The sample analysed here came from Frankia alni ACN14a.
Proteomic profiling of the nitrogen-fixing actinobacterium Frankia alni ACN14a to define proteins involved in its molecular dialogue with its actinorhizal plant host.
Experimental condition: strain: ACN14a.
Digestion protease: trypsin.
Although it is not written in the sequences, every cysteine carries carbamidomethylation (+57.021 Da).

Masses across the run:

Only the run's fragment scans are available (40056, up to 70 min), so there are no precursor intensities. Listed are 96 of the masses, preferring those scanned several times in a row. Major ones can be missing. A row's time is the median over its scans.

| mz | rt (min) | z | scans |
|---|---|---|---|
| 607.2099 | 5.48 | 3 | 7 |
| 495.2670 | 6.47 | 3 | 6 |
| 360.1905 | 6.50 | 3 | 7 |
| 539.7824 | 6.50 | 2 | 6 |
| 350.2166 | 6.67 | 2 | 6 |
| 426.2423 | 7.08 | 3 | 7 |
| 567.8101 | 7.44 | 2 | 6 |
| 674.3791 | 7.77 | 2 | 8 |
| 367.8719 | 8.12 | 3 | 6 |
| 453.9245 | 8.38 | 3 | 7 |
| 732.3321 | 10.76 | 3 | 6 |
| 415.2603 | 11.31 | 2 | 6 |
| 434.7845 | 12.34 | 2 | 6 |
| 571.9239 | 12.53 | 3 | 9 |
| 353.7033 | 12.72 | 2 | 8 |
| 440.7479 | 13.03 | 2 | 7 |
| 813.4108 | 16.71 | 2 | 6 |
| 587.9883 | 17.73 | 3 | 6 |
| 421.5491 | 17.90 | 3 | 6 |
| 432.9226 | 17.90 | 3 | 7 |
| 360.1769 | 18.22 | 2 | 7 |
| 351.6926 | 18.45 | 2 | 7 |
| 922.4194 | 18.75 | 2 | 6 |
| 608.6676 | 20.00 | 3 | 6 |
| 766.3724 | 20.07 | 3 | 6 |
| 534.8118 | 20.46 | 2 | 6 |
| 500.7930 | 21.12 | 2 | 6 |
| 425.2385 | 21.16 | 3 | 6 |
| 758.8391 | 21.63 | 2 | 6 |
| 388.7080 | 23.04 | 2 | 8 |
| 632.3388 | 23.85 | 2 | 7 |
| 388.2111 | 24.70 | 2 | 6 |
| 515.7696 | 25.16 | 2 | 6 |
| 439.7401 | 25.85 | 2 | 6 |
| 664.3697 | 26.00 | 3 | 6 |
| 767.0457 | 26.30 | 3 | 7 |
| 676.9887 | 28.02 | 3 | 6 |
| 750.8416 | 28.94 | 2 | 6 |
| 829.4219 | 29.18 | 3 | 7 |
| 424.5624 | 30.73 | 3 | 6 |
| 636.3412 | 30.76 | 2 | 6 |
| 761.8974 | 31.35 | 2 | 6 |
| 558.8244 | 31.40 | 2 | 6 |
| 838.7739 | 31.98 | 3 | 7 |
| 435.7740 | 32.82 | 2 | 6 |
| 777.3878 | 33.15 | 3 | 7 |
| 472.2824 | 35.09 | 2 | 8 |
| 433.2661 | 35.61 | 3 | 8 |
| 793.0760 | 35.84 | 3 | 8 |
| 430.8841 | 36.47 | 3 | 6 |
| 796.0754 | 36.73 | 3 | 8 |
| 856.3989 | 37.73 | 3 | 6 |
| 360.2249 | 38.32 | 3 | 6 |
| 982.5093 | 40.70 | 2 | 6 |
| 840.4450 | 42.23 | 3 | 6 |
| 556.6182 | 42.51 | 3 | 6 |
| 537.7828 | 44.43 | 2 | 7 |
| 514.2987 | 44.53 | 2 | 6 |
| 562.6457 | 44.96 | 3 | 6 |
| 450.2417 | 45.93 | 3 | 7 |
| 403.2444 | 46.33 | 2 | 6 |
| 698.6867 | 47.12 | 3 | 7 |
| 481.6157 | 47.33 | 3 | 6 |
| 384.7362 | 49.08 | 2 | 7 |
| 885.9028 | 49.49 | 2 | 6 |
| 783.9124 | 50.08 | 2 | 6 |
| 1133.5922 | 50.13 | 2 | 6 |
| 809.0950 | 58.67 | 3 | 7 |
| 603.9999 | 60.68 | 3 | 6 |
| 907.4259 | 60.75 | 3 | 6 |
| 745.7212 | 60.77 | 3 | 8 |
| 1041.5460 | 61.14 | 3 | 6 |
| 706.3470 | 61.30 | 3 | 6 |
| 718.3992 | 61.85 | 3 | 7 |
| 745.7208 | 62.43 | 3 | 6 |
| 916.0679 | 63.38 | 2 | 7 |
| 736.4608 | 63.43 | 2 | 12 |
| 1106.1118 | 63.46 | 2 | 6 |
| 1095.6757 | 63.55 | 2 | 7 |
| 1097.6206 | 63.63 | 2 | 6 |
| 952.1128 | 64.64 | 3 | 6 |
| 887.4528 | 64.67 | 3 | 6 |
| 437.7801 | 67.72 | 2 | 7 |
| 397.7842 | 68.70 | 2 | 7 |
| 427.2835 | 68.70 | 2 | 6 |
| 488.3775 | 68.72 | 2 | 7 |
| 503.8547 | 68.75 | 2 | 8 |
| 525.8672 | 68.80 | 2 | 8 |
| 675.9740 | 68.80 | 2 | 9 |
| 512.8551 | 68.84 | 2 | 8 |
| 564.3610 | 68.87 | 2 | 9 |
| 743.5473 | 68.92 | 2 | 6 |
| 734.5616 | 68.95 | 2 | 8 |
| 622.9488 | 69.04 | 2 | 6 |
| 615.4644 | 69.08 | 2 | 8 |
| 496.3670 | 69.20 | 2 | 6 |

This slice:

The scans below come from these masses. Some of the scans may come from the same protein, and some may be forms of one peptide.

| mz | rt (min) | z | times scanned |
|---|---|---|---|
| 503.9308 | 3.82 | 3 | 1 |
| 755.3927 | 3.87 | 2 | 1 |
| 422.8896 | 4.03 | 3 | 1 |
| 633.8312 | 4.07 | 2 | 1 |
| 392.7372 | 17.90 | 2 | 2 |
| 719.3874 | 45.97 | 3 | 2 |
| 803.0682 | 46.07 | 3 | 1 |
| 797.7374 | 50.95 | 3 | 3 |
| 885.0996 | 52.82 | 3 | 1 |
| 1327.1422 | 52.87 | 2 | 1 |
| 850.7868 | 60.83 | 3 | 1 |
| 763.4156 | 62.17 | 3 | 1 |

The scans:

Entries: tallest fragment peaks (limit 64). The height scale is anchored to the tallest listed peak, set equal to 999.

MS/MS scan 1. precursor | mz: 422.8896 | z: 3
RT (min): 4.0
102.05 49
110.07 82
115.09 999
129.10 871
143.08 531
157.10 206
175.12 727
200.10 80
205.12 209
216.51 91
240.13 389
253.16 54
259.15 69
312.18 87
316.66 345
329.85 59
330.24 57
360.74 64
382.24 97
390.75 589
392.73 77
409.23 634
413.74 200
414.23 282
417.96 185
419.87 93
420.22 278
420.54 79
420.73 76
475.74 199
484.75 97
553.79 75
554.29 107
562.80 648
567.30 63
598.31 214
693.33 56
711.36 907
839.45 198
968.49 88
Top hit: AAGVEKGSGTPHR (confident, 99%)
Protein: Large ribosomal subunit protein uL11 (rplK, Q0RRT6)
Assignments:
102.05 49 = immonium E
110.07 82 = immonium H
115.09 999 = a2
129.10 871 = internal-GV-CO
143.08 531 = b2
157.10 206 = internal-GV
175.12 727 = y1
200.10 80 = b3
205.12 209 = y3++
216.51 91 = none
240.13 389 = none
253.16 54 = none
259.15 69 = none
312.18 87 = y2
316.66 345 = none
329.85 59 = none
330.24 57 = none
360.74 64 = none
382.24 97 = none
390.75 589 = none
392.73 77 = none
409.23 634 = y3
413.74 200 = none
414.23 282 = internal-GVEK
417.96 185 = none
419.87 93 = none
420.22 278 = none
420.54 79 = none
420.73 76 = none
475.74 199 = y9-H2O++
484.75 97 = y9++
553.79 75 = y11-H2O++
554.29 107 = y11-NH3++
562.80 648 = y11++
567.30 63 = y5
598.31 214 = y12++
693.33 56 = y7-H2O
711.36 907 = y7
839.45 198 = y8
968.49 88 = y9

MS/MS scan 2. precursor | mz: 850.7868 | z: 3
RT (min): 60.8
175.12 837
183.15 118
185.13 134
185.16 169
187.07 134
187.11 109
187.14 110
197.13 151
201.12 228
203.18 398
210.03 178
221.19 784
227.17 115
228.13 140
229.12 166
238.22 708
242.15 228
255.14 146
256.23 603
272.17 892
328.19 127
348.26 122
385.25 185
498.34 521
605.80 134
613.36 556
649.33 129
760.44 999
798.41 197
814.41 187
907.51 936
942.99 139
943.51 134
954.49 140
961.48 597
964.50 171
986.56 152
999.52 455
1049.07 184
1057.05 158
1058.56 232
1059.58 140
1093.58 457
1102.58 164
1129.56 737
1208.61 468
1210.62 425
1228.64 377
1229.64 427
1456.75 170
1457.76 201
Top hit: not identified

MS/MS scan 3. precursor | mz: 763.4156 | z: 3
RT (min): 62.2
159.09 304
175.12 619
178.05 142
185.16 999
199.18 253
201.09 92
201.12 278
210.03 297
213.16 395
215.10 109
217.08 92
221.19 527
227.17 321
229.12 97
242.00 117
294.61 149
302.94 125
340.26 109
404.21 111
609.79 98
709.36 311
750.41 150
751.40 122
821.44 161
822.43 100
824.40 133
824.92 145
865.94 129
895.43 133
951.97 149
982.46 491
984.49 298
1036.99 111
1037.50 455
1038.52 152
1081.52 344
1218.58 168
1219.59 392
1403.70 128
Top hit: no peptide assigned
Several fragments fit a peptide of similar m/z: VLGNGDIDVALHVSADAFSASAR (3+, m/z 762.39): y1 175.12, b2 213.16, y7 709.36, y9 895.43, y10 982.46, y11 1081.52, y12 1218.58

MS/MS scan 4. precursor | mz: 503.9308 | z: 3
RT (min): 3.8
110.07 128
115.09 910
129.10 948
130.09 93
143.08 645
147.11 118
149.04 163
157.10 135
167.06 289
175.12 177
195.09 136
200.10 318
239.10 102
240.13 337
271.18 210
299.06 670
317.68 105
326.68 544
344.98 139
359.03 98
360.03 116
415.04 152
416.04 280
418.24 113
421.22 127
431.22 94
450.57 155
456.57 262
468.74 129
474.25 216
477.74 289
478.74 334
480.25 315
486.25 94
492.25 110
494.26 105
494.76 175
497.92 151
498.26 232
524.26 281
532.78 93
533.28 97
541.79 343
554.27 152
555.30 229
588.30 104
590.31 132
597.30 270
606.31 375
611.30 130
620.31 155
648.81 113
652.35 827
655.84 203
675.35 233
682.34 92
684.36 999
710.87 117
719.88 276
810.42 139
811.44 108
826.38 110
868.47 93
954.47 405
Compared with scan 1, this peptide measures about 243.12 Da heavier. The peaks in common include scan 1's b2 and b3. Shifted by that mass, divided by the ion's charge: that scan's y1 to 418.24 (y3 here), y2 to 555.30 (y4 here), y3 to 652.35 (y5 here), y3++ to 326.68 (y5++ here), y5 to 810.42 (y7 here).
Top hit: AAGVEKGSGTPHRDK (confident, 99%)
Protein: Large ribosomal subunit protein uL11 (rplK, Q0RRT6)
Assignments:
110.07 128 = immonium H
115.09 910 = a2
129.10 948 = y1-H2O
130.09 93 = y1-NH3
143.08 645 = b2
147.11 118 = y1
149.04 163 = none
157.10 135 = internal-GV
167.06 289 = none
175.12 177 = none
195.09 136 = none
200.10 318 = b3
239.10 102 = none
240.13 337 = none
271.18 210 = none
299.06 670 = none
317.68 105 = y5-H2O++
326.68 544 = y5++
344.98 139 = none
359.03 98 = none
360.03 116 = none
415.04 152 = none
416.04 280 = none
418.24 113 = y3
421.22 127 = none
431.22 94 = none
450.57 155 = none
456.57 262 = y13+++
468.74 129 = y9-H2O++
474.25 216 = none
477.74 289 = y9++
478.74 334 = none
480.25 315 = y14+++
486.25 94 = none
492.25 110 = none
494.26 105 = none
494.76 175 = none
497.92 151 = prec-H2O+++
498.26 232 = prec-NH3+++
524.26 281 = none
532.78 93 = y10-H2O++
533.28 97 = y10-NH3++
541.79 343 = y10++
554.27 152 = none
555.30 229 = y4
588.30 104 = none
590.31 132 = none
597.30 270 = y11-H2O++
606.31 375 = y11++
611.30 130 = none
620.31 155 = none
648.81 113 = none
652.35 827 = y5
655.84 203 = y12++
675.35 233 = y13-H2O++
682.34 92 = b14++
684.36 999 = y13++
710.87 117 = y14-H2O++
719.88 276 = y14++
810.42 139 = y7
811.44 108 = none
826.38 110 = none
868.47 93 = none
954.47 405 = y9

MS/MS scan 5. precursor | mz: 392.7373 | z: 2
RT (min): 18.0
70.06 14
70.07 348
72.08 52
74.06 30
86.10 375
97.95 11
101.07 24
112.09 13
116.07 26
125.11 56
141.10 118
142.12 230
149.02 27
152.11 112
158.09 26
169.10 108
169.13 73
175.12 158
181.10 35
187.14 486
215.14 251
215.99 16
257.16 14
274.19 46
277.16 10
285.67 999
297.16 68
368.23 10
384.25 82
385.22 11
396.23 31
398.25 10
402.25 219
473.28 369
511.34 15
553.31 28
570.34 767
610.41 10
Top hit: LTPAQVR (confident, 99%)
Protein: Large ribosomal subunit protein uL11 (rplK, Q0RRT6)
Assignments:
70.06 14 = none
70.07 348 = immonium P
72.08 52 = immonium V
74.06 30 = immonium T
86.10 375 = immonium L/I
97.95 11 = none
101.07 24 = immonium Q
112.09 13 = immonium R-NH3
116.07 26 = none
125.11 56 = none
141.10 118 = internal-PA-CO
142.12 230 = none
149.02 27 = none
152.11 112 = none
158.09 26 = y1-NH3
169.10 108 = internal-PA
169.13 73 = none
175.12 158 = y1
181.10 35 = none
187.14 486 = a2
215.14 251 = b2
215.99 16 = none
257.16 14 = y2-NH3
274.19 46 = y2
277.16 10 = y5-NH3++
285.67 999 = y5++
297.16 68 = internal-PAQ
368.23 10 = none
384.25 82 = none
385.22 11 = y3-NH3
396.23 31 = internal-PAQV
398.25 10 = none
402.25 219 = y3
473.28 369 = y4
511.34 15 = none
553.31 28 = y5-NH3
570.34 767 = y5
610.41 10 = none

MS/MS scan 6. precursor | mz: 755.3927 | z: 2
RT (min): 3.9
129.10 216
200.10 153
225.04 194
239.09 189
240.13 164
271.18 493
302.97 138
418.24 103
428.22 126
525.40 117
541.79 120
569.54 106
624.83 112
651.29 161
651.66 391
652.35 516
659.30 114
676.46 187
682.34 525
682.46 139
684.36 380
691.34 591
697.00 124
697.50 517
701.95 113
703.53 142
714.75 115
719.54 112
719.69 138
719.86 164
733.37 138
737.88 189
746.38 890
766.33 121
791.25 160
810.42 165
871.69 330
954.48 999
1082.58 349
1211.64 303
Same neutral mass as scan 4, at another charge and at about the same time. The peaks in common include that scan's b3, b14++, y3, y5, y7, y9, y10++ and y13++.
Top hit: AAGVEKGSGTPHRDK (confident, 99%)
Protein: Large ribosomal subunit protein uL11 (rplK, Q0RRT6)
Assignments:
129.10 216 = y1-H2O
200.10 153 = b3
225.04 194 = none
239.09 189 = none
240.13 164 = none
271.18 493 = none
302.97 138 = none
418.24 103 = y3
428.22 126 = b5
525.40 117 = none
541.79 120 = y10++
569.54 106 = none
624.83 112 = b13++
651.29 161 = none
651.66 391 = none
652.35 516 = y5
659.30 114 = none
676.46 187 = none
682.34 525 = b14++
682.46 139 = none
684.36 380 = y13++
691.34 591 = none
697.00 124 = none
697.50 517 = none
701.95 113 = none
703.53 142 = none
714.75 115 = none
719.54 112 = none
719.69 138 = none
719.86 164 = none
733.37 138 = none
737.88 189 = none
746.38 890 = none
766.33 121 = none
791.25 160 = none
810.42 165 = y7
871.69 330 = none
954.48 999 = y9
1082.58 349 = y10
1211.64 303 = none

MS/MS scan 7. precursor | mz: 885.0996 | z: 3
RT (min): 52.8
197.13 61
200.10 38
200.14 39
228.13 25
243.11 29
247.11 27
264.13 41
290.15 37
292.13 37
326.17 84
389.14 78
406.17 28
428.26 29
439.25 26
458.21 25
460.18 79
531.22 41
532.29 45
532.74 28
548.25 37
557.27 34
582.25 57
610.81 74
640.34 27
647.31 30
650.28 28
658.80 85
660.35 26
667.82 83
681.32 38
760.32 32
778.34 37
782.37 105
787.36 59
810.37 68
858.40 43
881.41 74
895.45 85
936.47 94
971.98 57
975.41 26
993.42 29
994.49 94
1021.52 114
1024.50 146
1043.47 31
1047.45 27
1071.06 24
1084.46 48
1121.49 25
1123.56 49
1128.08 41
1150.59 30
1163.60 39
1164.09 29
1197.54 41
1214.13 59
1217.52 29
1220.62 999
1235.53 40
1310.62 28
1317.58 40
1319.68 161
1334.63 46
Top hit: QYNAATESQAGNVVPVEITVYEDR (confident, 99%)
Protein: Large ribosomal subunit protein uL11 (rplK, Q0RRT6)
Assignments:
197.13 61 = internal-VP
200.10 38 = internal-QA
200.14 39 = none
228.13 25 = none
243.11 29 = internal-AGN
247.11 27 = none
264.13 41 = a2
290.15 37 = y2
292.13 37 = b2
326.17 84 = internal-PVE
389.14 78 = b3-NH3
406.17 28 = b3
428.26 29 = none
439.25 26 = internal-PVEI
458.21 25 = none
460.18 79 = b4-NH3
531.22 41 = b5-NH3
532.29 45 = none
532.74 28 = none
548.25 37 = b5
557.27 34 = none
582.25 57 = y4
610.81 74 = y10++
640.34 27 = none
647.31 30 = none
650.28 28 = none
658.80 85 = none
660.35 26 = y11++
667.82 83 = none
681.32 38 = y5
760.32 32 = b7-H2O
778.34 37 = b7
782.37 105 = y6
787.36 59 = none
810.37 68 = none
858.40 43 = none
881.41 74 = none
895.45 85 = y7
936.47 94 = none
971.98 57 = none
975.41 26 = b9-H2O
993.42 29 = b9
994.49 94 = y18-NH3++
1021.52 114 = none
1024.50 146 = y8
1043.47 31 = none
1047.45 27 = none
1071.06 24 = none
1084.46 48 = none
1121.49 25 = b11
1123.56 49 = y9
1128.08 41 = none
1150.59 30 = none
1163.60 39 = none
1164.09 29 = none
1197.54 41 = none
1214.13 59 = none
1217.52 29 = b12-H2O
1220.62 999 = y10
1235.53 40 = b12
1310.62 28 = none
1317.58 40 = b13-NH3
1319.68 161 = y11
1334.63 46 = none

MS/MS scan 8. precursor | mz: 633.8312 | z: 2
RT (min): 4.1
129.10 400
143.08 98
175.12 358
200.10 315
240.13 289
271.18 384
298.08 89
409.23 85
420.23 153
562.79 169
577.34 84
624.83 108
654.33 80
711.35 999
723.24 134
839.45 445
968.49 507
The same neutral mass as scan 1, in a different charge state and at about the same time. Recurring here: that scan's b2, b3, y1, y3, y7, y8, y9 and y11++.
Top hit: AAGVEKGSGTPHR (confident, 99%)
Protein: Large ribosomal subunit protein uL11 (rplK, Q0RRT6)
Assignments:
129.10 400 = none
143.08 98 = b2
175.12 358 = y1
200.10 315 = b3
240.13 289 = none
271.18 384 = none
298.08 89 = none
409.23 85 = y3
420.23 153 = y8++
562.79 169 = y11++
577.34 84 = none
624.83 108 = prec-H2O++
654.33 80 = y6
711.35 999 = y7
723.24 134 = none
839.45 445 = y8
968.49 507 = y9

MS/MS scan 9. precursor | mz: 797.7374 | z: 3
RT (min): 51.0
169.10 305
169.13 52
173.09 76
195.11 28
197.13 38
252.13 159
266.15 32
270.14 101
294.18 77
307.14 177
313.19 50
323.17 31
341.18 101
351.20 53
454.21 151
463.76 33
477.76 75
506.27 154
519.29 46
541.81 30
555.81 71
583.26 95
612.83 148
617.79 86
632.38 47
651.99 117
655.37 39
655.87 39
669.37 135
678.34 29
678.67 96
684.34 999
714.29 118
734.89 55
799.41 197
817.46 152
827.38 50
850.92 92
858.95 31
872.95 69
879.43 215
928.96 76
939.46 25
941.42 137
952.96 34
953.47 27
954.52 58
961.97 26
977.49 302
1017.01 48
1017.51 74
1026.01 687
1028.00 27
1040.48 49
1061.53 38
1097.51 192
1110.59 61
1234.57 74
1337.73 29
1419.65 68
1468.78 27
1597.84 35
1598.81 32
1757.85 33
Top hit: ATPAPPVGPALGQHGVNIMEFCK (confident, 99%)
Protein: Large ribosomal subunit protein uL11 (rplK, Q0RRT6)
Assignments:
169.10 305 = internal-PA
169.13 52 = internal-PV-CO
173.09 76 = b2
195.11 28 = internal-PP
197.13 38 = internal-PV
252.13 159 = b3-H2O
266.15 32 = internal-PAP
270.14 101 = b3
294.18 77 = internal-PPV
307.14 177 = y2
313.19 50 = a4
323.17 31 = b4-H2O
341.18 101 = b4
351.20 53 = internal-PPVG
454.21 151 = y3
463.76 33 = none
477.76 75 = none
506.27 154 = none
519.29 46 = internal-PAPPVG
541.81 30 = none
555.81 71 = none
583.26 95 = y4
612.83 148 = none
617.79 86 = y10++
632.38 47 = none
651.99 117 = none
655.37 39 = none
655.87 39 = none
669.37 135 = none
678.34 29 = none
678.67 96 = none
684.34 999 = none
714.29 118 = y5
734.89 55 = none
799.41 197 = none
817.46 152 = none
827.38 50 = y6
850.92 92 = y15++
858.95 31 = none
872.95 69 = none
879.43 215 = y16++
928.96 76 = y17++
939.46 25 = none
941.42 137 = y7
952.96 34 = none
953.47 27 = none
954.52 58 = none
961.97 26 = none
977.49 302 = y18++
1017.01 48 = y19-H2O++
1017.51 74 = y19-NH3++
1026.01 687 = y19++
1028.00 27 = none
1040.48 49 = y8
1061.53 38 = y20++
1097.51 192 = y9
1110.59 61 = none
1234.57 74 = y10
1337.73 29 = none
1419.65 68 = y12
1468.78 27 = none
1597.84 35 = none
1598.81 32 = none
1757.85 33 = y16

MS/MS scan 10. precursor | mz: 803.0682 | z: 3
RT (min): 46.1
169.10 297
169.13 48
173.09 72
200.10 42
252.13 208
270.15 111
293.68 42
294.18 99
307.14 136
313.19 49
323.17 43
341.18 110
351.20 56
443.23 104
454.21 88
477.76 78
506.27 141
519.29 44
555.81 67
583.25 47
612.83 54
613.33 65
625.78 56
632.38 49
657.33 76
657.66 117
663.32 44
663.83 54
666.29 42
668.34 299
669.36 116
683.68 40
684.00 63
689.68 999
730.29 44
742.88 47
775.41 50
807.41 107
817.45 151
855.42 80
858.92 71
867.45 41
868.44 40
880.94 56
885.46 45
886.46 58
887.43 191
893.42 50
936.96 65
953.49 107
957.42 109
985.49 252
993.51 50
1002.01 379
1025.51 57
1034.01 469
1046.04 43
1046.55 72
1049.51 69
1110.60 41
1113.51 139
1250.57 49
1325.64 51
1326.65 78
Compared with scan 9, the neutral mass is about 15.99 Da heavier. Shared peaks include scan 9's b2, b3, b4, y2, y3 and y4. Shifted by that mass, divided by the ion's charge: scan 9's y5 to 730.29, y7 to 957.42, y9 to 1113.51, y10 to 1250.57, y10++ to 625.78.
Top hit: ATPAPPVGPALGQHGVNIM(ox)EFCK (confident, 99%)
Protein: Large ribosomal subunit protein uL11 (rplK, Q0RRT6)
Assignments:
169.10 297 = none
169.13 48 = none
173.09 72 = b2
200.10 42 = none
252.13 208 = b3-H2O
270.15 111 = b3
293.68 42 = none
294.18 99 = internal-PPV
307.14 136 = y2
313.19 49 = a4
323.17 43 = b4-H2O
341.18 110 = b4
351.20 56 = internal-PPVG
443.23 104 = none
454.21 88 = y3
477.76 78 = none
506.27 141 = none
519.29 44 = internal-PAPPVG
555.81 67 = none
583.25 47 = y4
612.83 54 = none
613.33 65 = none
625.78 56 = y10++
632.38 49 = none
657.33 76 = none
657.66 117 = none
663.32 44 = none
663.83 54 = none
666.29 42 = none
668.34 299 = none
669.36 116 = none
683.68 40 = none
684.00 63 = none
689.68 999 = none
730.29 44 = y5
742.88 47 = none
775.41 50 = none
807.41 107 = none
817.45 151 = none
855.42 80 = y16-CH4SO++
858.92 71 = y15++
867.45 41 = none
868.44 40 = none
880.94 56 = none
885.46 45 = none
886.46 58 = none
887.43 191 = y16++
893.42 50 = y7-CH4SO
936.96 65 = y17++
953.49 107 = y18-CH4SO++
957.42 109 = y7
985.49 252 = y18++
993.51 50 = none
1002.01 379 = y19-CH4SO++
1025.51 57 = none
1034.01 469 = y19++
1046.04 43 = none
1046.55 72 = none
1049.51 69 = y9-CH4SO
1110.60 41 = none
1113.51 139 = y9
1250.57 49 = y10
1325.64 51 = none
1326.65 78 = none

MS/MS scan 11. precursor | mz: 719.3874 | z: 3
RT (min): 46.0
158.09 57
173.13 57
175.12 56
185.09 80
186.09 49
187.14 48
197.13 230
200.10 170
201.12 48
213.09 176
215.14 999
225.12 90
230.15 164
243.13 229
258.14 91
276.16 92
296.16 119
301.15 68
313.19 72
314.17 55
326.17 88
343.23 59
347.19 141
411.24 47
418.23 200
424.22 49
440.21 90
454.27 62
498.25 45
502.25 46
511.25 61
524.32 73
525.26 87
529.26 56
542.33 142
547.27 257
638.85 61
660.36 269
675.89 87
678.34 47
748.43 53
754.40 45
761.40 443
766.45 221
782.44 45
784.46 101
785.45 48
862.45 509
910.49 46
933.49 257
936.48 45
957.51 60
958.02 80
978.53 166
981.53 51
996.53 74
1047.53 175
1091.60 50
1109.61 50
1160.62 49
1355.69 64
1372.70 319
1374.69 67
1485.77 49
Top hit: EIAQTKLPDLNATTIEAAEK (confident, 99%)
Protein: Large ribosomal subunit protein uL11 (rplK, Q0RRT6)
Assignments:
158.09 57 = internal-NA-CO
173.13 57 = none
175.12 56 = none
185.09 80 = internal-PD-CO
186.09 49 = internal-NA
187.14 48 = none
197.13 230 = none
200.10 170 = internal-AQ
201.12 48 = none
213.09 176 = internal-PD
215.14 999 = a2
225.12 90 = b2-H2O
230.15 164 = internal-TK
243.13 229 = b2
258.14 91 = y2-H2O
276.16 92 = y2
296.16 119 = b3-H2O
301.15 68 = internal-AQT
313.19 72 = internal-IAQ
314.17 55 = b3
326.17 88 = internal-LPD
343.23 59 = internal-TKL
347.19 141 = y3
411.24 47 = none
418.23 200 = y4
424.22 49 = b4-H2O
440.21 90 = internal-PDLN
454.27 62 = internal-KLPD
498.25 45 = none
502.25 46 = none
511.25 61 = internal-PDLNA
524.32 73 = none
525.26 87 = none
529.26 56 = y5-H2O
542.33 142 = none
547.27 257 = y5
638.85 61 = b12-H2O++
660.36 269 = y6
675.89 87 = none
678.34 47 = y13-NH3++
748.43 53 = none
754.40 45 = none
761.40 443 = y7
766.45 221 = b7-H2O
782.44 45 = none
784.46 101 = b7
785.45 48 = none
862.45 509 = y8
910.49 46 = none
933.49 257 = y9
936.48 45 = none
957.51 60 = y18++
958.02 80 = none
978.53 166 = b9-H2O
981.53 51 = none
996.53 74 = b9
1047.53 175 = y10
1091.60 50 = b10-H2O
1109.61 50 = b10
1160.62 49 = y11
1355.69 64 = none
1372.70 319 = y13
1374.69 67 = none
1485.77 49 = y14

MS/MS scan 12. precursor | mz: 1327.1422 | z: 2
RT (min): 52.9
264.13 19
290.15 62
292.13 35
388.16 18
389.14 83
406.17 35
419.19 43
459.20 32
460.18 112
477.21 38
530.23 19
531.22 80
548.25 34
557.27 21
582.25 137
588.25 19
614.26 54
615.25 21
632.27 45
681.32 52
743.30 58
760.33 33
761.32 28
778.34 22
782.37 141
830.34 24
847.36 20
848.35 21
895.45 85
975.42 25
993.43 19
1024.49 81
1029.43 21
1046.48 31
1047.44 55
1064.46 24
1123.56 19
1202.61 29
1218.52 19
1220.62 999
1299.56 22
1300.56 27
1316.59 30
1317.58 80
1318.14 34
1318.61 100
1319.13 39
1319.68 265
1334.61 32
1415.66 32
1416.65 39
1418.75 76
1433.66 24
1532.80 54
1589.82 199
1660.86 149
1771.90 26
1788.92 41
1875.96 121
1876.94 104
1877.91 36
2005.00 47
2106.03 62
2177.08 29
Same neutral mass as scan 7, in a different charge state and at about the same time. Recurring here: scan 7's y4, y5, y6, y7, y8, y9, y10 and y11.
Top hit: QYNAATESQAGNVVPVEITVYEDR (confident, 99%)
Protein: Large ribosomal subunit protein uL11 (rplK, Q0RRT6)
Assignments:
264.13 19 = a2
290.15 62 = y2
292.13 35 = b2
388.16 18 = b3-H2O
389.14 83 = b3-NH3
406.17 35 = b3
419.19 43 = y3
459.20 32 = b4-H2O
460.18 112 = b4-NH3
477.21 38 = b4
530.23 19 = b5-H2O
531.22 80 = b5-NH3
548.25 34 = b5
557.27 21 = none
582.25 137 = y4
588.25 19 = none
614.26 54 = none
615.25 21 = none
632.27 45 = b6-NH3
681.32 52 = y5
743.30 58 = none
760.33 33 = b7-H2O
761.32 28 = b7-NH3
778.34 22 = b7
782.37 141 = y6
830.34 24 = none
847.36 20 = b8-H2O
848.35 21 = b8-NH3
895.45 85 = y7
975.42 25 = b9-H2O
993.43 19 = b9
1024.49 81 = y8
1029.43 21 = none
1046.48 31 = none
1047.44 55 = b10-NH3
1064.46 24 = b10
1123.56 19 = y9
1202.61 29 = y10-H2O
1218.52 19 = none
1220.62 999 = y10
1299.56 22 = none
1300.56 27 = none
1316.59 30 = b13-H2O
1317.58 80 = b13-NH3
1318.14 34 = prec-H2O++
1318.61 100 = none
1319.13 39 = none
1319.68 265 = y11
1334.61 32 = b13
1415.66 32 = b14-H2O
1416.65 39 = b14-NH3
1418.75 76 = y12
1433.66 24 = b14
1532.80 54 = y13
1589.82 199 = y14
1660.86 149 = y15
1771.90 26 = y16-NH3
1788.92 41 = y16
1875.96 121 = y17
1876.94 104 = none
1877.91 36 = none
2005.00 47 = y18
2106.03 62 = y19
2177.08 29 = y20

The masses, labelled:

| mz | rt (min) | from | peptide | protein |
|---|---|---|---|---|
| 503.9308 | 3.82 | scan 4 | AAGVEKGSGTPHRDK | rplK |
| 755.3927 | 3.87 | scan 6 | AAGVEKGSGTPHRDK | rplK |
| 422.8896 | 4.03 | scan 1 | AAGVEKGSGTPHR | rplK |
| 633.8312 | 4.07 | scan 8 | AAGVEKGSGTPHR | rplK |
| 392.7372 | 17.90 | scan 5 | LTPAQVR | rplK |
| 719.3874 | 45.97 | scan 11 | EIAQTKLPDLNATTIEAAEK | rplK |
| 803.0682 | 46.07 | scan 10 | ATPAPPVGPALGQHGVNIM(ox)EFCK | rplK |
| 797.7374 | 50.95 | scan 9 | ATPAPPVGPALGQHGVNIMEFCK | rplK |
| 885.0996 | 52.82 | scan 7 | QYNAATESQAGNVVPVEITVYEDR | rplK |
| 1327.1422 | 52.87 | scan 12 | QYNAATESQAGNVVPVEITVYEDR | rplK |
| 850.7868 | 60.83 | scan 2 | unknown | - |
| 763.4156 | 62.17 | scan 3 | unknown | - |

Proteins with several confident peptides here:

- Scans 1, 4, 5, 6, 7, 8, 9, 10, 11 and 12: 6 peptides of Large ribosomal subunit protein uL11 (rplK, Q0RRT6). These scans cover residues 21-67, 85-99 and 103-129 of its 144 residues.